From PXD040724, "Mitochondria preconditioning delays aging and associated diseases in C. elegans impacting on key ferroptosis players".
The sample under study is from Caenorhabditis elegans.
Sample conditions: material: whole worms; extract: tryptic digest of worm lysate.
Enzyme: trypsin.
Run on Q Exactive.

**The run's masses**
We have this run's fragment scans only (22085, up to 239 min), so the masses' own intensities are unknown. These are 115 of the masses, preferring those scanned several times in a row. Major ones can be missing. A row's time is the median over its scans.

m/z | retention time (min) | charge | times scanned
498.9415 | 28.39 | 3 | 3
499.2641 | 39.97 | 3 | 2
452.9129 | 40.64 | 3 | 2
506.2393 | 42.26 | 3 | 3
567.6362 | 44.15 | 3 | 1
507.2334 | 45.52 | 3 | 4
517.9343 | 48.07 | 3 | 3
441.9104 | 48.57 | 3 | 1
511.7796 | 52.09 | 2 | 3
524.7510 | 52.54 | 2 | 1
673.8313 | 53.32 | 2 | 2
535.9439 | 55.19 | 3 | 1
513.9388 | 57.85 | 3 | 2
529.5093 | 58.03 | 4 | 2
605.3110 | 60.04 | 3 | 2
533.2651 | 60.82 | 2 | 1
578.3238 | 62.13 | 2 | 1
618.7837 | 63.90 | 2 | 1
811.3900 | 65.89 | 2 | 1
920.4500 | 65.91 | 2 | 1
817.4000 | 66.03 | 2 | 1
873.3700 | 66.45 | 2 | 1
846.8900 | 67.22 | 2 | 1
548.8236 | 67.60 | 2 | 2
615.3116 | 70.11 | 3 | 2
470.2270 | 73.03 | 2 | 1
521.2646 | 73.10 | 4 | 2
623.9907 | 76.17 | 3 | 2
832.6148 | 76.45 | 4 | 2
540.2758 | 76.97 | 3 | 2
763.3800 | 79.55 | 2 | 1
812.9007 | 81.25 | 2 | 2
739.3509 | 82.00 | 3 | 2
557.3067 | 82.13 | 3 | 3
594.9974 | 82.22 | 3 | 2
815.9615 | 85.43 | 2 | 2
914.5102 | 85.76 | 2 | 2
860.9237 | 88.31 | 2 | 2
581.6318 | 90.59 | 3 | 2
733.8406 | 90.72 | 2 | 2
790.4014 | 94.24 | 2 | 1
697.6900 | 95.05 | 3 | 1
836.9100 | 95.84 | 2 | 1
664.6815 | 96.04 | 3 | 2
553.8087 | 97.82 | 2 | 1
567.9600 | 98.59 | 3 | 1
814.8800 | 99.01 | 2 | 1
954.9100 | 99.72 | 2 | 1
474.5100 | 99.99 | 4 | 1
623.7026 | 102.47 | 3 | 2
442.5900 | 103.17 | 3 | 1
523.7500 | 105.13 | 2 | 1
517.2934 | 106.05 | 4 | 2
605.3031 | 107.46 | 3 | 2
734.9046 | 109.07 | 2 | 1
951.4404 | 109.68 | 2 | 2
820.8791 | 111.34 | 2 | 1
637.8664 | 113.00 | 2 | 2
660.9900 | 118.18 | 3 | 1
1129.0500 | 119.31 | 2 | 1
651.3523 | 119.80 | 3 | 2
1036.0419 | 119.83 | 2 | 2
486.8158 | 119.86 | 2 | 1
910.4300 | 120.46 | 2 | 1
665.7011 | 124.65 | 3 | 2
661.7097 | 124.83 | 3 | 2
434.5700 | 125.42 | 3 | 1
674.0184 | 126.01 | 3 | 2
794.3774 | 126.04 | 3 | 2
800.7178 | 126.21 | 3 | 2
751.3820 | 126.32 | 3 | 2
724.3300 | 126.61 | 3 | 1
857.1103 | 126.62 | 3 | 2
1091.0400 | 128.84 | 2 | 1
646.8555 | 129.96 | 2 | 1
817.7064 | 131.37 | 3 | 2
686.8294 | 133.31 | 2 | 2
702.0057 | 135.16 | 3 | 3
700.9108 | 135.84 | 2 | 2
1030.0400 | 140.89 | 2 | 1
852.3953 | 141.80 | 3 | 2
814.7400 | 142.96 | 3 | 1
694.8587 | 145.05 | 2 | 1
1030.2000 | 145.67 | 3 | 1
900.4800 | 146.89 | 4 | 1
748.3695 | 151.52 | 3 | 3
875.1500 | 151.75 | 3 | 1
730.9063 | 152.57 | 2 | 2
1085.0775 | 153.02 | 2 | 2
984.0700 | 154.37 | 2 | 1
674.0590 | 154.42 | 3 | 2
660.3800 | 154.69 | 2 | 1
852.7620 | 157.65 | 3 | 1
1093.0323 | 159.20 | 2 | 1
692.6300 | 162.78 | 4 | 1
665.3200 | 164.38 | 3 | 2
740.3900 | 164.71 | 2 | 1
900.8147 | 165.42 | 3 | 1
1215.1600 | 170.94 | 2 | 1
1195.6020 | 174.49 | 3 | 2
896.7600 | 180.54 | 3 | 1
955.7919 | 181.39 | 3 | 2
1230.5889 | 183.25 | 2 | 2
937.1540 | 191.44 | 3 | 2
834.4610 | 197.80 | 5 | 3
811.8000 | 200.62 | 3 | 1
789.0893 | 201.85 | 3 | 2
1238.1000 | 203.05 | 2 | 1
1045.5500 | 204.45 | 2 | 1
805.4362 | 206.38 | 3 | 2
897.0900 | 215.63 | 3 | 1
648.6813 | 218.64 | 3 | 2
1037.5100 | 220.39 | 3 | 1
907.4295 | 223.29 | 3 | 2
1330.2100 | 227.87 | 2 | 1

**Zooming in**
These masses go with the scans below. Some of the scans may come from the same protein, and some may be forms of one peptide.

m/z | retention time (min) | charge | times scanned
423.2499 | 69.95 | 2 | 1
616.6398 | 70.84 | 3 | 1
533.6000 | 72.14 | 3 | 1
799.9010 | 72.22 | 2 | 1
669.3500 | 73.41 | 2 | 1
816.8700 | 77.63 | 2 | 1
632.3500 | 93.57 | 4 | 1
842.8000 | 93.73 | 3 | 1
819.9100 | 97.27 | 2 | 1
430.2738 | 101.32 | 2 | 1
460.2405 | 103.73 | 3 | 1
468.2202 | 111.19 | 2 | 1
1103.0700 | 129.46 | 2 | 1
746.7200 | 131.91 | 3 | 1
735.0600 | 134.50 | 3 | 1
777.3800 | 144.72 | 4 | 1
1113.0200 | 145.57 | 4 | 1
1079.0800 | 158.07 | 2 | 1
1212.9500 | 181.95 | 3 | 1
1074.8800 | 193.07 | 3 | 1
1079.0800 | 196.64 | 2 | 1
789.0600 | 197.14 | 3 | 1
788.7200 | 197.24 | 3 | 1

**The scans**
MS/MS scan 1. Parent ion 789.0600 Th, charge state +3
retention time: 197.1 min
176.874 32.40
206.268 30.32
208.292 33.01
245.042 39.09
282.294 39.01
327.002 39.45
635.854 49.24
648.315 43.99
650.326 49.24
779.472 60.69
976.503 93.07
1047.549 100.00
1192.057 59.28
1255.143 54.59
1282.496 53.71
Top candidate: WDTC[Carbamidomethyl]AVEAVLTAAGGTLTDISGR with an M+1 precursor (60%)
Labelled peaks: 976.50: y10 | 1047.55: y11

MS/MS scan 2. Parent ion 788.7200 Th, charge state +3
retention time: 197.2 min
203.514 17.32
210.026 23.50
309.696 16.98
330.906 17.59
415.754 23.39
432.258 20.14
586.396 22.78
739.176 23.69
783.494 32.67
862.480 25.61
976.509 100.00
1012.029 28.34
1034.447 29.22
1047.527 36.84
Top candidate: WDTC[Carbamidomethyl]AVEAVLTAAGGTLTDISGR (60%)
Labelled peaks: 432.26: y4 | 862.48: y8 | 976.51: y10 | 1047.53: y11

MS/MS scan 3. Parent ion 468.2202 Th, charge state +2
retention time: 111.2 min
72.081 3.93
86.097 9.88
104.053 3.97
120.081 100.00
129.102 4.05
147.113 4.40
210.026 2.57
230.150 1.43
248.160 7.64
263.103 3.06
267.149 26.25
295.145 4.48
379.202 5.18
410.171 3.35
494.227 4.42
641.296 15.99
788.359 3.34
Top candidate: FFFDMTK (99%)
Labelled peaks: 104.05: imm(M) | 120.08: imm(F) | 129.10: y1-H2O | 147.11: y1 | 230.15: y2-H2O | 248.16: y2 | 263.10: int(FD) | 267.15: a2 | 295.15: b2 | 379.20: y3 | 410.17: int(FFD) | 494.23: y4 | 641.30: y5 | 788.36: y6

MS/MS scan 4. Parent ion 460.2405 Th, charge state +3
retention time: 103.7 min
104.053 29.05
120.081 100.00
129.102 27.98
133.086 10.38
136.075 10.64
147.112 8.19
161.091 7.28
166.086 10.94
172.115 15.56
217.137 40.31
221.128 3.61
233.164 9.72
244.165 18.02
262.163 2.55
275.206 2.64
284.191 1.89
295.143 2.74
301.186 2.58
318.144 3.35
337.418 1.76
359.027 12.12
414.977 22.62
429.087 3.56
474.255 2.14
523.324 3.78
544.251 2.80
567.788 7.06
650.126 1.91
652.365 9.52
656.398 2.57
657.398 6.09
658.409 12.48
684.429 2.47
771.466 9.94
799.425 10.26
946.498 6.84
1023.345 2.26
Top candidate: MLSTFFETFKK (99%)
Labelled peaks: 104.05: imm(M) | 120.08: imm(F) | 129.10: y1-H2O | 147.11: y1 | 217.14: a2 | 262.16: y4++ | 275.21: y2 | 295.14: int(FF) | 523.32: y4 | 567.79: y9++ | 652.37: y5 | 799.43: y6 | 946.50: y7

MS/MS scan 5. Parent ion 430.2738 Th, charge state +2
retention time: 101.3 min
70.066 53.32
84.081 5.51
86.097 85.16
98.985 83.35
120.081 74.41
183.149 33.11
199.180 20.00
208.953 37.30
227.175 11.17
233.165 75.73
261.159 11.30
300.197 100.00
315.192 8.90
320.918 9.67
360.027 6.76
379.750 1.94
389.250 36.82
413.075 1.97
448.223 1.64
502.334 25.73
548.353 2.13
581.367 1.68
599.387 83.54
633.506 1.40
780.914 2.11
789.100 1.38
Top candidate: FLPLLTR (90%)
Labelled peaks: 70.07: imm(P) | 86.10: imm(L/I) | 120.08: imm(F) | 199.18: int(LL-CO) | 227.18: int(LL) | 233.17: a2 | 261.16: b2 | 300.20: y5++ | 389.25: y3 | 502.33: y4 | 599.39: y5

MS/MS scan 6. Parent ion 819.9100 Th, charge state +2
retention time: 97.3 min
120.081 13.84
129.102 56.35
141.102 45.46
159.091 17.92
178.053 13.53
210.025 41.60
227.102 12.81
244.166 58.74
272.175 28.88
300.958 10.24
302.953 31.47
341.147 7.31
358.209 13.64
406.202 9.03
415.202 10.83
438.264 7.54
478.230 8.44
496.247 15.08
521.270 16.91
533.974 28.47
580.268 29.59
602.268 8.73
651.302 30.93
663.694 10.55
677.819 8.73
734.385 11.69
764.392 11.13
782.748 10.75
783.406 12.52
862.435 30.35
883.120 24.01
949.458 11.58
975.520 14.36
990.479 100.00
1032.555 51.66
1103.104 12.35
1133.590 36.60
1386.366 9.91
Top candidate: VDSGFTGLQNVYNPK (99%)
Labelled peaks: 120.08: imm(F) | 129.10: y1-H2O | 244.17: y2 | 341.15: b4-H2O | 358.21: y3 | 521.27: y4 | 734.39: y6 | 862.44: y7 | 975.52: y8 | 1032.56: y9 | 1133.59: y10

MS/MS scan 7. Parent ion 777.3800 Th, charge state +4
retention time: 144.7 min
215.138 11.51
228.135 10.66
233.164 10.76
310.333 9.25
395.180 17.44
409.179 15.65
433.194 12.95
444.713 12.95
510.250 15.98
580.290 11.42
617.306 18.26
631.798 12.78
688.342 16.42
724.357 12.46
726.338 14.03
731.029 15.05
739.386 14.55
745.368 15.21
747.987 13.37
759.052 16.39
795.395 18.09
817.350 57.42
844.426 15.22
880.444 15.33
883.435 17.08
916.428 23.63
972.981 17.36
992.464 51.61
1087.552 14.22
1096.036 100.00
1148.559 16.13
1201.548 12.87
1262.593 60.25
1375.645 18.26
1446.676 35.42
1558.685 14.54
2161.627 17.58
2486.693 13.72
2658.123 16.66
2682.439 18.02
Top candidate: MGHLAC[Carbamidomethyl]FVPGMFALQAINEDTEEEKLR (90%)
Labelled peaks: 228.14: int(IN) | 409.18: b7++ | 433.19: int(PGMF) | 510.25: b5 | 631.80: y10++ | 688.34: y11++ | 731.03: y19+++ | 817.35: b7 | 844.43: y14++ | 916.43: b8 | 1096.04: y19++ | 1148.56: y9 | 1201.55: b11 | 1262.59: y10

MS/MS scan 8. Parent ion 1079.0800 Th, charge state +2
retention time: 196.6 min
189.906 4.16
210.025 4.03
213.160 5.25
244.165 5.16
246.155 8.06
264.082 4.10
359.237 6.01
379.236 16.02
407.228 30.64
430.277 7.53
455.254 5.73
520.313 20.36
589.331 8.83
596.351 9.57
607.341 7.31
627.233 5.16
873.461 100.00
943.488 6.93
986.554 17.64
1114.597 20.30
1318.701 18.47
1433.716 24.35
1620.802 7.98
Top candidate: QVPVLSVDGFQIPQSMAIAR with an M+1 precursor (85%); or Q[Deamidated]VPVLSVDGFQIPQSMAIAR (5%)
The extra dalton could be deamidation or an isotope peak.
Labelled peaks (top candidate): 213.16: int(VL) | 246.16: y2 | 359.24: y3 | 407.23: b4-NH3 | 430.28: y4 | 520.31: b5-NH3 | 607.34: b6-NH3 | 873.46: y8 | 986.55: y9 | 1114.60: y10 | 1318.70: y12 | 1433.72: y13

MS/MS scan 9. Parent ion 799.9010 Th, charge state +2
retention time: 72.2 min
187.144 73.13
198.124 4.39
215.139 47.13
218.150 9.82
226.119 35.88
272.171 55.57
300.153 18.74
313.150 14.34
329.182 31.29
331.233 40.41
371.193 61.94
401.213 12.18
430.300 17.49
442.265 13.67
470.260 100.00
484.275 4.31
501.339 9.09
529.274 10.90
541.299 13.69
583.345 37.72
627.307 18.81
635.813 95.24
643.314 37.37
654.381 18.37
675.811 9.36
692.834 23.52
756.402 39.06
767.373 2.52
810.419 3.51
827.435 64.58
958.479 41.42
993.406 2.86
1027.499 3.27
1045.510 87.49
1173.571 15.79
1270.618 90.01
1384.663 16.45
Top candidate: TINPQSMALNQEPR (99%)
Labelled peaks: 187.14: a2 | 198.12: int(PQ-CO) | 215.14: b2 | 226.12: int(PQ) | 272.17: y2 | 313.15: int(PQS) | 329.18: b3 | 401.21: y3 | 529.27: y4 | 627.31: y11-NH3++ | 635.81: y11++ | 643.31: y5 | 692.83: y12++ | 756.40: y6 | 810.42: y7-NH3 | 827.44: y7 | 958.48: y8 | 1027.50: y9-H2O | 1045.51: y9 | 1173.57: y10 | 1270.62: y11 | 1384.66: y12

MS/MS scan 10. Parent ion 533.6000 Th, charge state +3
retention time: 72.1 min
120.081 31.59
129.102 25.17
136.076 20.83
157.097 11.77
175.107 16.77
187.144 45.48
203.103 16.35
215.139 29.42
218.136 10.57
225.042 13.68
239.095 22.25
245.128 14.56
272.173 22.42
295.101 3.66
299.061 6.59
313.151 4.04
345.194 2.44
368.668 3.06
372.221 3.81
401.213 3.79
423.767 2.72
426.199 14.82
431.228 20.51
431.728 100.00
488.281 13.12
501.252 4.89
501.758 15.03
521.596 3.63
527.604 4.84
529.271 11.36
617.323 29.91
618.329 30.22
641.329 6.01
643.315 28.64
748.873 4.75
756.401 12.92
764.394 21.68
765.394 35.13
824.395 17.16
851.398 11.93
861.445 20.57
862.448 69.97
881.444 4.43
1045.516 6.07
Same neutral mass as scan 9, at another charge and at about the same time. The peaks in common include scan 9's b2, y2, y3, y4, y5, y6 and y9.
Top candidate: TINPQSMALNQEPR (90%)
Labelled peaks: 187.14: a2 | 215.14: b2 | 272.17: y2 | 313.15: y5-H2O++ | 401.21: y3 | 527.60: p-H2O+++ | 529.27: y4 | 641.33: b6 | 643.32: y5 | 756.40: y6 | 1045.52: y9

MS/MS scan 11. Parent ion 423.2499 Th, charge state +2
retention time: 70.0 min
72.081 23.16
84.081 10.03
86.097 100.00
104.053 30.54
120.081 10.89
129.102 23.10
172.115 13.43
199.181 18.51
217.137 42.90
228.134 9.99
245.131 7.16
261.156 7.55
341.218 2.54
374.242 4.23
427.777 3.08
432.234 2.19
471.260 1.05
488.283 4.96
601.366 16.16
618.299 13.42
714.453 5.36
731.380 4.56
Top candidate: MLLNLNK (99%)
Labelled peaks: 84.08: imm(K-NH3) | 86.10: imm(L/I) | 104.05: imm(M) | 129.10: y1-H2O | 217.14: a2 | 228.13: int(LN) | 245.13: b2 | 261.16: y2 | 341.22: int(LLN) | 374.24: y3 | 471.26: y4-NH3 | 488.28: y4 | 601.37: y5 | 714.45: y6

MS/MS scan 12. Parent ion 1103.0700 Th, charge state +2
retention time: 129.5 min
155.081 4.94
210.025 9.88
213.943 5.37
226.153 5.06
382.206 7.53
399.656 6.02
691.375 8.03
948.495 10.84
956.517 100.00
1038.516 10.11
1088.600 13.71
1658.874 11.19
Top candidate: YEPGVQLNNTGGVLATASWVK with an M+1 precursor (60%)
Labelled peaks: 155.08: int(PG) | 382.21: int(PGVQ) | 691.38: y6 | 956.52: y19++ | 1088.60: y11 | 1658.87: y16

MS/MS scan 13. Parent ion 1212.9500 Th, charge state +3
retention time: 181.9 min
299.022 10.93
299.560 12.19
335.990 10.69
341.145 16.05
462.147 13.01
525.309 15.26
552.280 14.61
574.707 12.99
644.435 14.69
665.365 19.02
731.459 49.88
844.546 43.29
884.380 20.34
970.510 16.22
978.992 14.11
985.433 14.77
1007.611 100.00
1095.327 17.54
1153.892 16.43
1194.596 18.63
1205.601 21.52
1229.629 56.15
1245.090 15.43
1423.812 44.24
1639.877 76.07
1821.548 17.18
Top candidate: LGGLGGNLGTFGANPQDSNQVDTSETVYISSLALLK (60%)
Labelled peaks: 341.15: int(PQD) | 552.28: b7-NH3 | 644.44: y6 | 665.37: b8-NH3 | 731.46: y7 | 844.55: y8 | 970.51: b11-NH3 | 1007.61: y9 | 1229.63: b14 | 1423.81: y13 | 1639.88: y15

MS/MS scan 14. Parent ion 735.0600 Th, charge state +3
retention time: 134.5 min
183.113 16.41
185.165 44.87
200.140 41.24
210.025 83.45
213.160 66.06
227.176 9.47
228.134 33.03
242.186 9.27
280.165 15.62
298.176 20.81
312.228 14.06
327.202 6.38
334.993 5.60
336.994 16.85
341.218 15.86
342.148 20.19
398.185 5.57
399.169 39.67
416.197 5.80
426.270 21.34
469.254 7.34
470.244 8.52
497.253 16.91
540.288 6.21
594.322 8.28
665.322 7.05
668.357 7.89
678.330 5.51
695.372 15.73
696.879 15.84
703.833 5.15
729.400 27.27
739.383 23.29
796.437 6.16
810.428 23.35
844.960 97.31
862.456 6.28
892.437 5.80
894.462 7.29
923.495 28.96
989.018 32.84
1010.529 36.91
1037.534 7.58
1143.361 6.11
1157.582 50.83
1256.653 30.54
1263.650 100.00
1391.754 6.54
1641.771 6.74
Top candidate: QVMGVPSLKPENLAAQAFFR (99%)
Labelled peaks: 200.14: a2 | 228.13: b2 | 242.19: int(LK) | 280.17: int(PSL-H2O) | 298.18: int(PSL) | 342.15: b3-NH3 | 398.19: b4-H2O | 399.17: b4-NH3 | 416.20: b4 | 426.27: int(PSLK) | 469.25: y3 | 497.25: b5-H2O | 540.29: y4 | 668.36: y5 | 729.40: p-NH3+++ | 739.38: y6 | 796.44: y14++ | 810.43: y7 | 844.96: y15++ | 923.50: y8 | 1037.53: y9 | 1263.65: y11 | 1391.75: y12

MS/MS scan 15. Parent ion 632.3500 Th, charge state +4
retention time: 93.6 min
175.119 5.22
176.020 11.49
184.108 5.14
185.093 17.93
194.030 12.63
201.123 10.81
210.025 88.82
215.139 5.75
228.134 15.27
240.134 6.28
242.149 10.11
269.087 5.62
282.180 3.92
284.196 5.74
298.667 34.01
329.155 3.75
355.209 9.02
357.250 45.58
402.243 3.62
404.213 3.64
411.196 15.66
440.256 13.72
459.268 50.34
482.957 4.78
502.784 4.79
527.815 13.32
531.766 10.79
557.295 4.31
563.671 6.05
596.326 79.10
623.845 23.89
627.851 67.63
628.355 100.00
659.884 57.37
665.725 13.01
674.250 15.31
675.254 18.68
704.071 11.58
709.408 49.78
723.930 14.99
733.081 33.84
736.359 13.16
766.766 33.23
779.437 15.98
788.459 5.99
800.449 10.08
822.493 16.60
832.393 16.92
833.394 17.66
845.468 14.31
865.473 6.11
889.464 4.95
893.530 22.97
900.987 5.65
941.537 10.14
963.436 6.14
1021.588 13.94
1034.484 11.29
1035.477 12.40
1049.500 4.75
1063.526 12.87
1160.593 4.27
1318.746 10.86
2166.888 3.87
Top candidate: QTTSNLGHLQKPSIQALIHGLNR (99%)
Labelled peaks: 175.12: y1 | 185.09: int(PS) | 201.12: int(SI) | 228.13: int(NL) | 242.15: int(LQ) | 298.67: y5++ | 355.21: y6++ | 402.24: y3 | 411.20: b8-H2O++ | 440.26: y12+++ | 459.27: y4 | 482.96: y13+++ | 502.78: y9-NH3++ | 531.77: b10-H2O++ | 596.33: y5 | 627.85: p-H2O++++ | 659.88: y12++ | 665.73: y18+++ | 709.41: y6 | 723.93: y13++ | 779.44: y14-NH3++ | 822.49: y7 | 893.53: y8 | 900.99: b17-NH3++ | 941.54: y17++ | 1021.59: y9 | 1063.53: b10-NH3 | 1318.75: y12

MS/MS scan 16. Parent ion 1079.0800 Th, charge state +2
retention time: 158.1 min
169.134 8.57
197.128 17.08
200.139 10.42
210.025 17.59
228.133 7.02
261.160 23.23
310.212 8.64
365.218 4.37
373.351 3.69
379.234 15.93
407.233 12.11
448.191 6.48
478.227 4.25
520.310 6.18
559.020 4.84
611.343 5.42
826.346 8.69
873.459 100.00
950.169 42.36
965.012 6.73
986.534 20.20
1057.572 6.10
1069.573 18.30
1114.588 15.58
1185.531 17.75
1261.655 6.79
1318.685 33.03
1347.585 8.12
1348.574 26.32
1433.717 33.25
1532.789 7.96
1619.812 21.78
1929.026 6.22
Top candidate: QVPVLSVDGFQIPQSMAIAR with an M+1 precursor (90%)
Labelled peaks: 169.13: int(VP-CO) | 197.13: int(VP) | 200.14: a2 | 228.13: b2 | 310.21: int(PVL) | 407.23: b4-NH3 | 520.31: b5-NH3 | 873.46: y8 | 965.01: y18++ | 986.53: y9 | 1069.57: p-H2O++ | 1114.59: y10 | 1261.66: y11 | 1318.69: y12 | 1433.72: y13 | 1532.79: y14 | 1619.81: y15 | 1929.03: y18

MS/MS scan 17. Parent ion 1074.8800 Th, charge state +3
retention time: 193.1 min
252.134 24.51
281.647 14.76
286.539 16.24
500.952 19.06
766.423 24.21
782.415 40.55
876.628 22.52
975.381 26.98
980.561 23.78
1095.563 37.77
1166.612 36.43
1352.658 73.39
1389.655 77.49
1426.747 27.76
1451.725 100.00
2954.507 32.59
Top candidate: KPNSQNIFGGSQMPATIVDAADTLFIMDLK (90%)
Labelled peaks: 766.42: y6 | 782.42: b7 | 980.56: y8 | 1095.56: y9 | 1166.61: y10 | 1352.66: y12 | 1389.66: b13 | 1451.73: y13

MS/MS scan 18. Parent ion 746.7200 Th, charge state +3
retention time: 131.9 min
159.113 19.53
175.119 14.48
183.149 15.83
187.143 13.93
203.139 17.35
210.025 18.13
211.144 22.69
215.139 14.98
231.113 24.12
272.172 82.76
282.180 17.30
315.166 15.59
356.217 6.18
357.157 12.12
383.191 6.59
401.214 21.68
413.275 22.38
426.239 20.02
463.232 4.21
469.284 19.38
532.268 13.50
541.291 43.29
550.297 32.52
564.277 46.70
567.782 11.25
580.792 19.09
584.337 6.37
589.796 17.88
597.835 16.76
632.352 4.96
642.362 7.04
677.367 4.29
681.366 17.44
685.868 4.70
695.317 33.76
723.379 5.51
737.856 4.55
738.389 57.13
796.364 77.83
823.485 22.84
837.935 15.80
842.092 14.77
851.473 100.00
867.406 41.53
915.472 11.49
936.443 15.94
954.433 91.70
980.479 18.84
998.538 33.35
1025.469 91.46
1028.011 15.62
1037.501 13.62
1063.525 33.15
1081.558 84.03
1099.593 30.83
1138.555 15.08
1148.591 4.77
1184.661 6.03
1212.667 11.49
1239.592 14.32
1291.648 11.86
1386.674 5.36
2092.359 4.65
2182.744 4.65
Top candidate: unidentified

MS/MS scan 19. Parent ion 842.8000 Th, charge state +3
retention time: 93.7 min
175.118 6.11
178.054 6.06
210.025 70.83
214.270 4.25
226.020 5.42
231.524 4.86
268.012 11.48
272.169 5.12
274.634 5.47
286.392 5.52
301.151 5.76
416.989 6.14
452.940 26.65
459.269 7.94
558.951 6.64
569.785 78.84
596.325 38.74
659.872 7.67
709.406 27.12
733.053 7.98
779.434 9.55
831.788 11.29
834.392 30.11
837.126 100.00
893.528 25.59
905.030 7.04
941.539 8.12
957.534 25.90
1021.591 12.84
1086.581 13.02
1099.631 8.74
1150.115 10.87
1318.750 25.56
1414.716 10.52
The same neutral mass as scan 15, at another charge and at about the same time. Recurring here: that scan's y4, y5, y6, y8, y9, y12, y12++ and y17++.
Top candidate: QTTSNLGHLQKPSIQALIHGLNR (90%)
Labelled peaks: 175.12: y1 | 459.27: y4 | 596.33: y5 | 659.87: y12++ | 709.41: y6 | 779.43: y14-NH3++ | 837.13: p-NH3+++ | 893.53: y8 | 941.54: y17++ | 957.53: b18-NH3++ | 1021.59: y9 | 1318.75: y12

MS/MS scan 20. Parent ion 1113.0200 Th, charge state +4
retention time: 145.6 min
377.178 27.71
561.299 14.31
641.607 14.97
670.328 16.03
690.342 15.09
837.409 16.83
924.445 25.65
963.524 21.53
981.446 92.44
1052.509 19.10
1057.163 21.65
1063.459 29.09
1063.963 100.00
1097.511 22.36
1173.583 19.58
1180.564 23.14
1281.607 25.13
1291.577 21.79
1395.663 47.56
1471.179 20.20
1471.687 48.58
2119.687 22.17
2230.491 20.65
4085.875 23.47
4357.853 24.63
Top candidate: QTGRPEMVVGWYHSHPGFGC[Carbamidomethyl]WLSGVDINTQQSFEALSDR (90%)
Labelled peaks: 377.18: y3 | 561.30: y5 | 690.34: y6 | 837.41: y7 | 924.45: y8 | 1052.51: y9 | 1180.56: y10 | 1281.61: y11 | 1395.66: y12 | 1471.18: b26++ | 1471.69: b26++ iso1

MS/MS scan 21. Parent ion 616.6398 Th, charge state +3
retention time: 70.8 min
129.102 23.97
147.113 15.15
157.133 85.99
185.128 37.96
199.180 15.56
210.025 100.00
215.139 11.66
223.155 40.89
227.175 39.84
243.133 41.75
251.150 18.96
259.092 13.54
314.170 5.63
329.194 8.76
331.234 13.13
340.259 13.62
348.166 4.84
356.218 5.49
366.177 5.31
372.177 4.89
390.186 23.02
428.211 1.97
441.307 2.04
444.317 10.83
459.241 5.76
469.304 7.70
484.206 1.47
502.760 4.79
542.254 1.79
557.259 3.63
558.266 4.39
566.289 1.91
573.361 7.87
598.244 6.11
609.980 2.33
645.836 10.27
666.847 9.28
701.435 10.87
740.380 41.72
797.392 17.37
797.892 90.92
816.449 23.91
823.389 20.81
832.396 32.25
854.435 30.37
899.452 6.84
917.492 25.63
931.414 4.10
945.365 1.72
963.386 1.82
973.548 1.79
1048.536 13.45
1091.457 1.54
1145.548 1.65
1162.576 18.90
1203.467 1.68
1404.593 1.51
Top candidate: ALEDEKNMTDQELAIK (99%)
Labelled peaks: 129.10: y1-H2O | 147.11: y1 | 157.13: a2 | 185.13: b2 | 314.17: b3 | 331.23: y3 | 444.32: y4 | 573.36: y5 | 645.84: y11++ | 816.45: y7 | 823.39: y14-H2O++ | 832.40: y14++ | 917.49: y8 | 931.41: b8 | 1048.54: y9 | 1145.55: y10-NH3 | 1162.58: y10 | 1404.59: b12

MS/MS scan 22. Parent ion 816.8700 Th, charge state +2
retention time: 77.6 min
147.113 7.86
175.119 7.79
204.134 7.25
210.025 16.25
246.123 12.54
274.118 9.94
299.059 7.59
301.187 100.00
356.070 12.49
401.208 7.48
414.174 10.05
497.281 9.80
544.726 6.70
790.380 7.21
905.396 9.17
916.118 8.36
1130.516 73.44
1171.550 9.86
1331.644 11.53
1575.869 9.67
Top candidate: SWASAPQDEATWQR (90%)
Labelled peaks: 175.12: y1 | 246.12: a2 | 274.12: b2 | 414.17: b4-H2O | 790.38: y6 | 905.40: y7 | 1130.52: y9

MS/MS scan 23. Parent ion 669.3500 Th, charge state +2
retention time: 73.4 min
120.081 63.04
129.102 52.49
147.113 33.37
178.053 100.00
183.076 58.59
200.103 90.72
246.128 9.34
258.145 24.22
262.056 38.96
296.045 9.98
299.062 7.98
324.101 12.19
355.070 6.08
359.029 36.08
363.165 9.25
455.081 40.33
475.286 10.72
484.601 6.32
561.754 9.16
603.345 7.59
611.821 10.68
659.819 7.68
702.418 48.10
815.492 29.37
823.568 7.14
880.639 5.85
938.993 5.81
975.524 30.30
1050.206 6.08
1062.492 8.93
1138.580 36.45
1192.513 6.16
Top candidate: AQYC[Carbamidomethyl]IVQSLQK (99%)
Labelled peaks: 129.10: y1-H2O | 147.11: y1 | 183.08: b2-NH3 | 200.10: b2 | 258.15: y2-NH3 | 324.10: int(YC[Carbamidomethyl]) | 363.17: b3 | 475.29: y4 | 603.35: y5 | 702.42: y6 | 815.49: y7 | 975.52: y8 | 1138.58: y9

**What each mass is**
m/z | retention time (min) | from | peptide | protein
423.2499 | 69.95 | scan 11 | MLLNLNK | rpn-11
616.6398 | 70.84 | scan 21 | ALEDEKNMTDQELAIK | rpn-11
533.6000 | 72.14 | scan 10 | TINPQSMALNQEPR | rpn-11
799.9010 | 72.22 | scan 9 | TINPQSMALNQEPR | rpn-11
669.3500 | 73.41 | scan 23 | AQYC[Carbamidomethyl]IVQSLQK | bpnt-1
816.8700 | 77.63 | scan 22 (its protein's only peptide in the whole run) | SWASAPQDEATWQR | tln-1 (rests on one peptide)
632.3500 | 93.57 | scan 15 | QTTSNLGHLQKPSIQALIHGLNR | rpn-11
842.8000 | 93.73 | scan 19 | QTTSNLGHLQKPSIQALIHGLNR | rpn-11
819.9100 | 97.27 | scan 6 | VDSGFTGLQNVYNPK | mans-2
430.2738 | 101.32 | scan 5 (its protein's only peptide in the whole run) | FLPLLTR | gst-13 (rests on one peptide)
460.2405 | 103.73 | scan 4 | MLSTFFETFKK | DUF148 domain-containing protein (Q21151)
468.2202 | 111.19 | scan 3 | FFFDMTK | DUF148 domain-containing protein (Q21151)
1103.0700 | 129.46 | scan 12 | YEPGVQLNNTGGVLATASWVK with an M+1 precursor (uncertain) | bpnt-1, if the peptide is right
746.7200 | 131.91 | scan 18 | unknown | -
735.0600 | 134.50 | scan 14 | QVMGVPSLKPENLAAQAFFR | DUF148 domain-containing protein (Q21151)
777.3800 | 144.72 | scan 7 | MGHLAC[Carbamidomethyl]FVPGMFALQAINEDTEEEKLR | mans-2
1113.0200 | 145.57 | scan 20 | QTGRPEMVVGWYHSHPGFGC[Carbamidomethyl]WLSGVDINTQQSFEALSDR | rpn-11
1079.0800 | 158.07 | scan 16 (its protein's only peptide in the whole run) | QVPVLSVDGFQIPQSMAIAR with an M+1 precursor | gst-13 (rests on one peptide)
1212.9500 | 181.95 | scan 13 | LGGLGGNLGTFGANPQDSNQVDTSETVYISSLALLK (uncertain) | rpn-11, if the peptide is right
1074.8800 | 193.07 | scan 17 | KPNSQNIFGGSQMPATIVDAADTLFIMDLK | mans-2
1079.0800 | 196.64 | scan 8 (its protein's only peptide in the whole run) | QVPVLSVDGFQIPQSMAIAR with an M+1 precursor | gst-13 (rests on one peptide)
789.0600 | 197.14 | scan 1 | WDTC[Carbamidomethyl]AVEAVLTAAGGTLTDISGR with an M+1 precursor (uncertain) | bpnt-1, if the peptide is right
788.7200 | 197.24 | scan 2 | WDTC[Carbamidomethyl]AVEAVLTAAGGTLTDISGR (uncertain) | bpnt-1, if the peptide is right

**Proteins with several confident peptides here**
- Scans 3, 4 and 14: 3 peptides of DUF148 domain-containing protein (CELE_K02F3.9, Q21151). These scans cover residues 38-64 and 109-119 of its 156 residues.
- Scans 5, 8 and 16: 2 peptides of glutathione transferase (gst-13, Q22814). These scans cover residues 50-69 and 134-140 of its 208 residues.
- Scans 6, 7 and 17: 3 peptides of Mannosyl-oligosaccharide 1,2-alpha-mannosidase mans-2 (mans-2, Q18788). These scans cover residues 170-199, 418-444 and 528-542 of its 590 residues.
- Scans 9, 10, 11, 15, 19, 20 and 21: 5 peptides of 26S proteasome non-ATPase regulatory subunit 14 (rpn-11, O76577). These scans cover residues 103-141, 164-200, 218-224 and 260-275 of its 312 residues. Scan 13 may belong here too.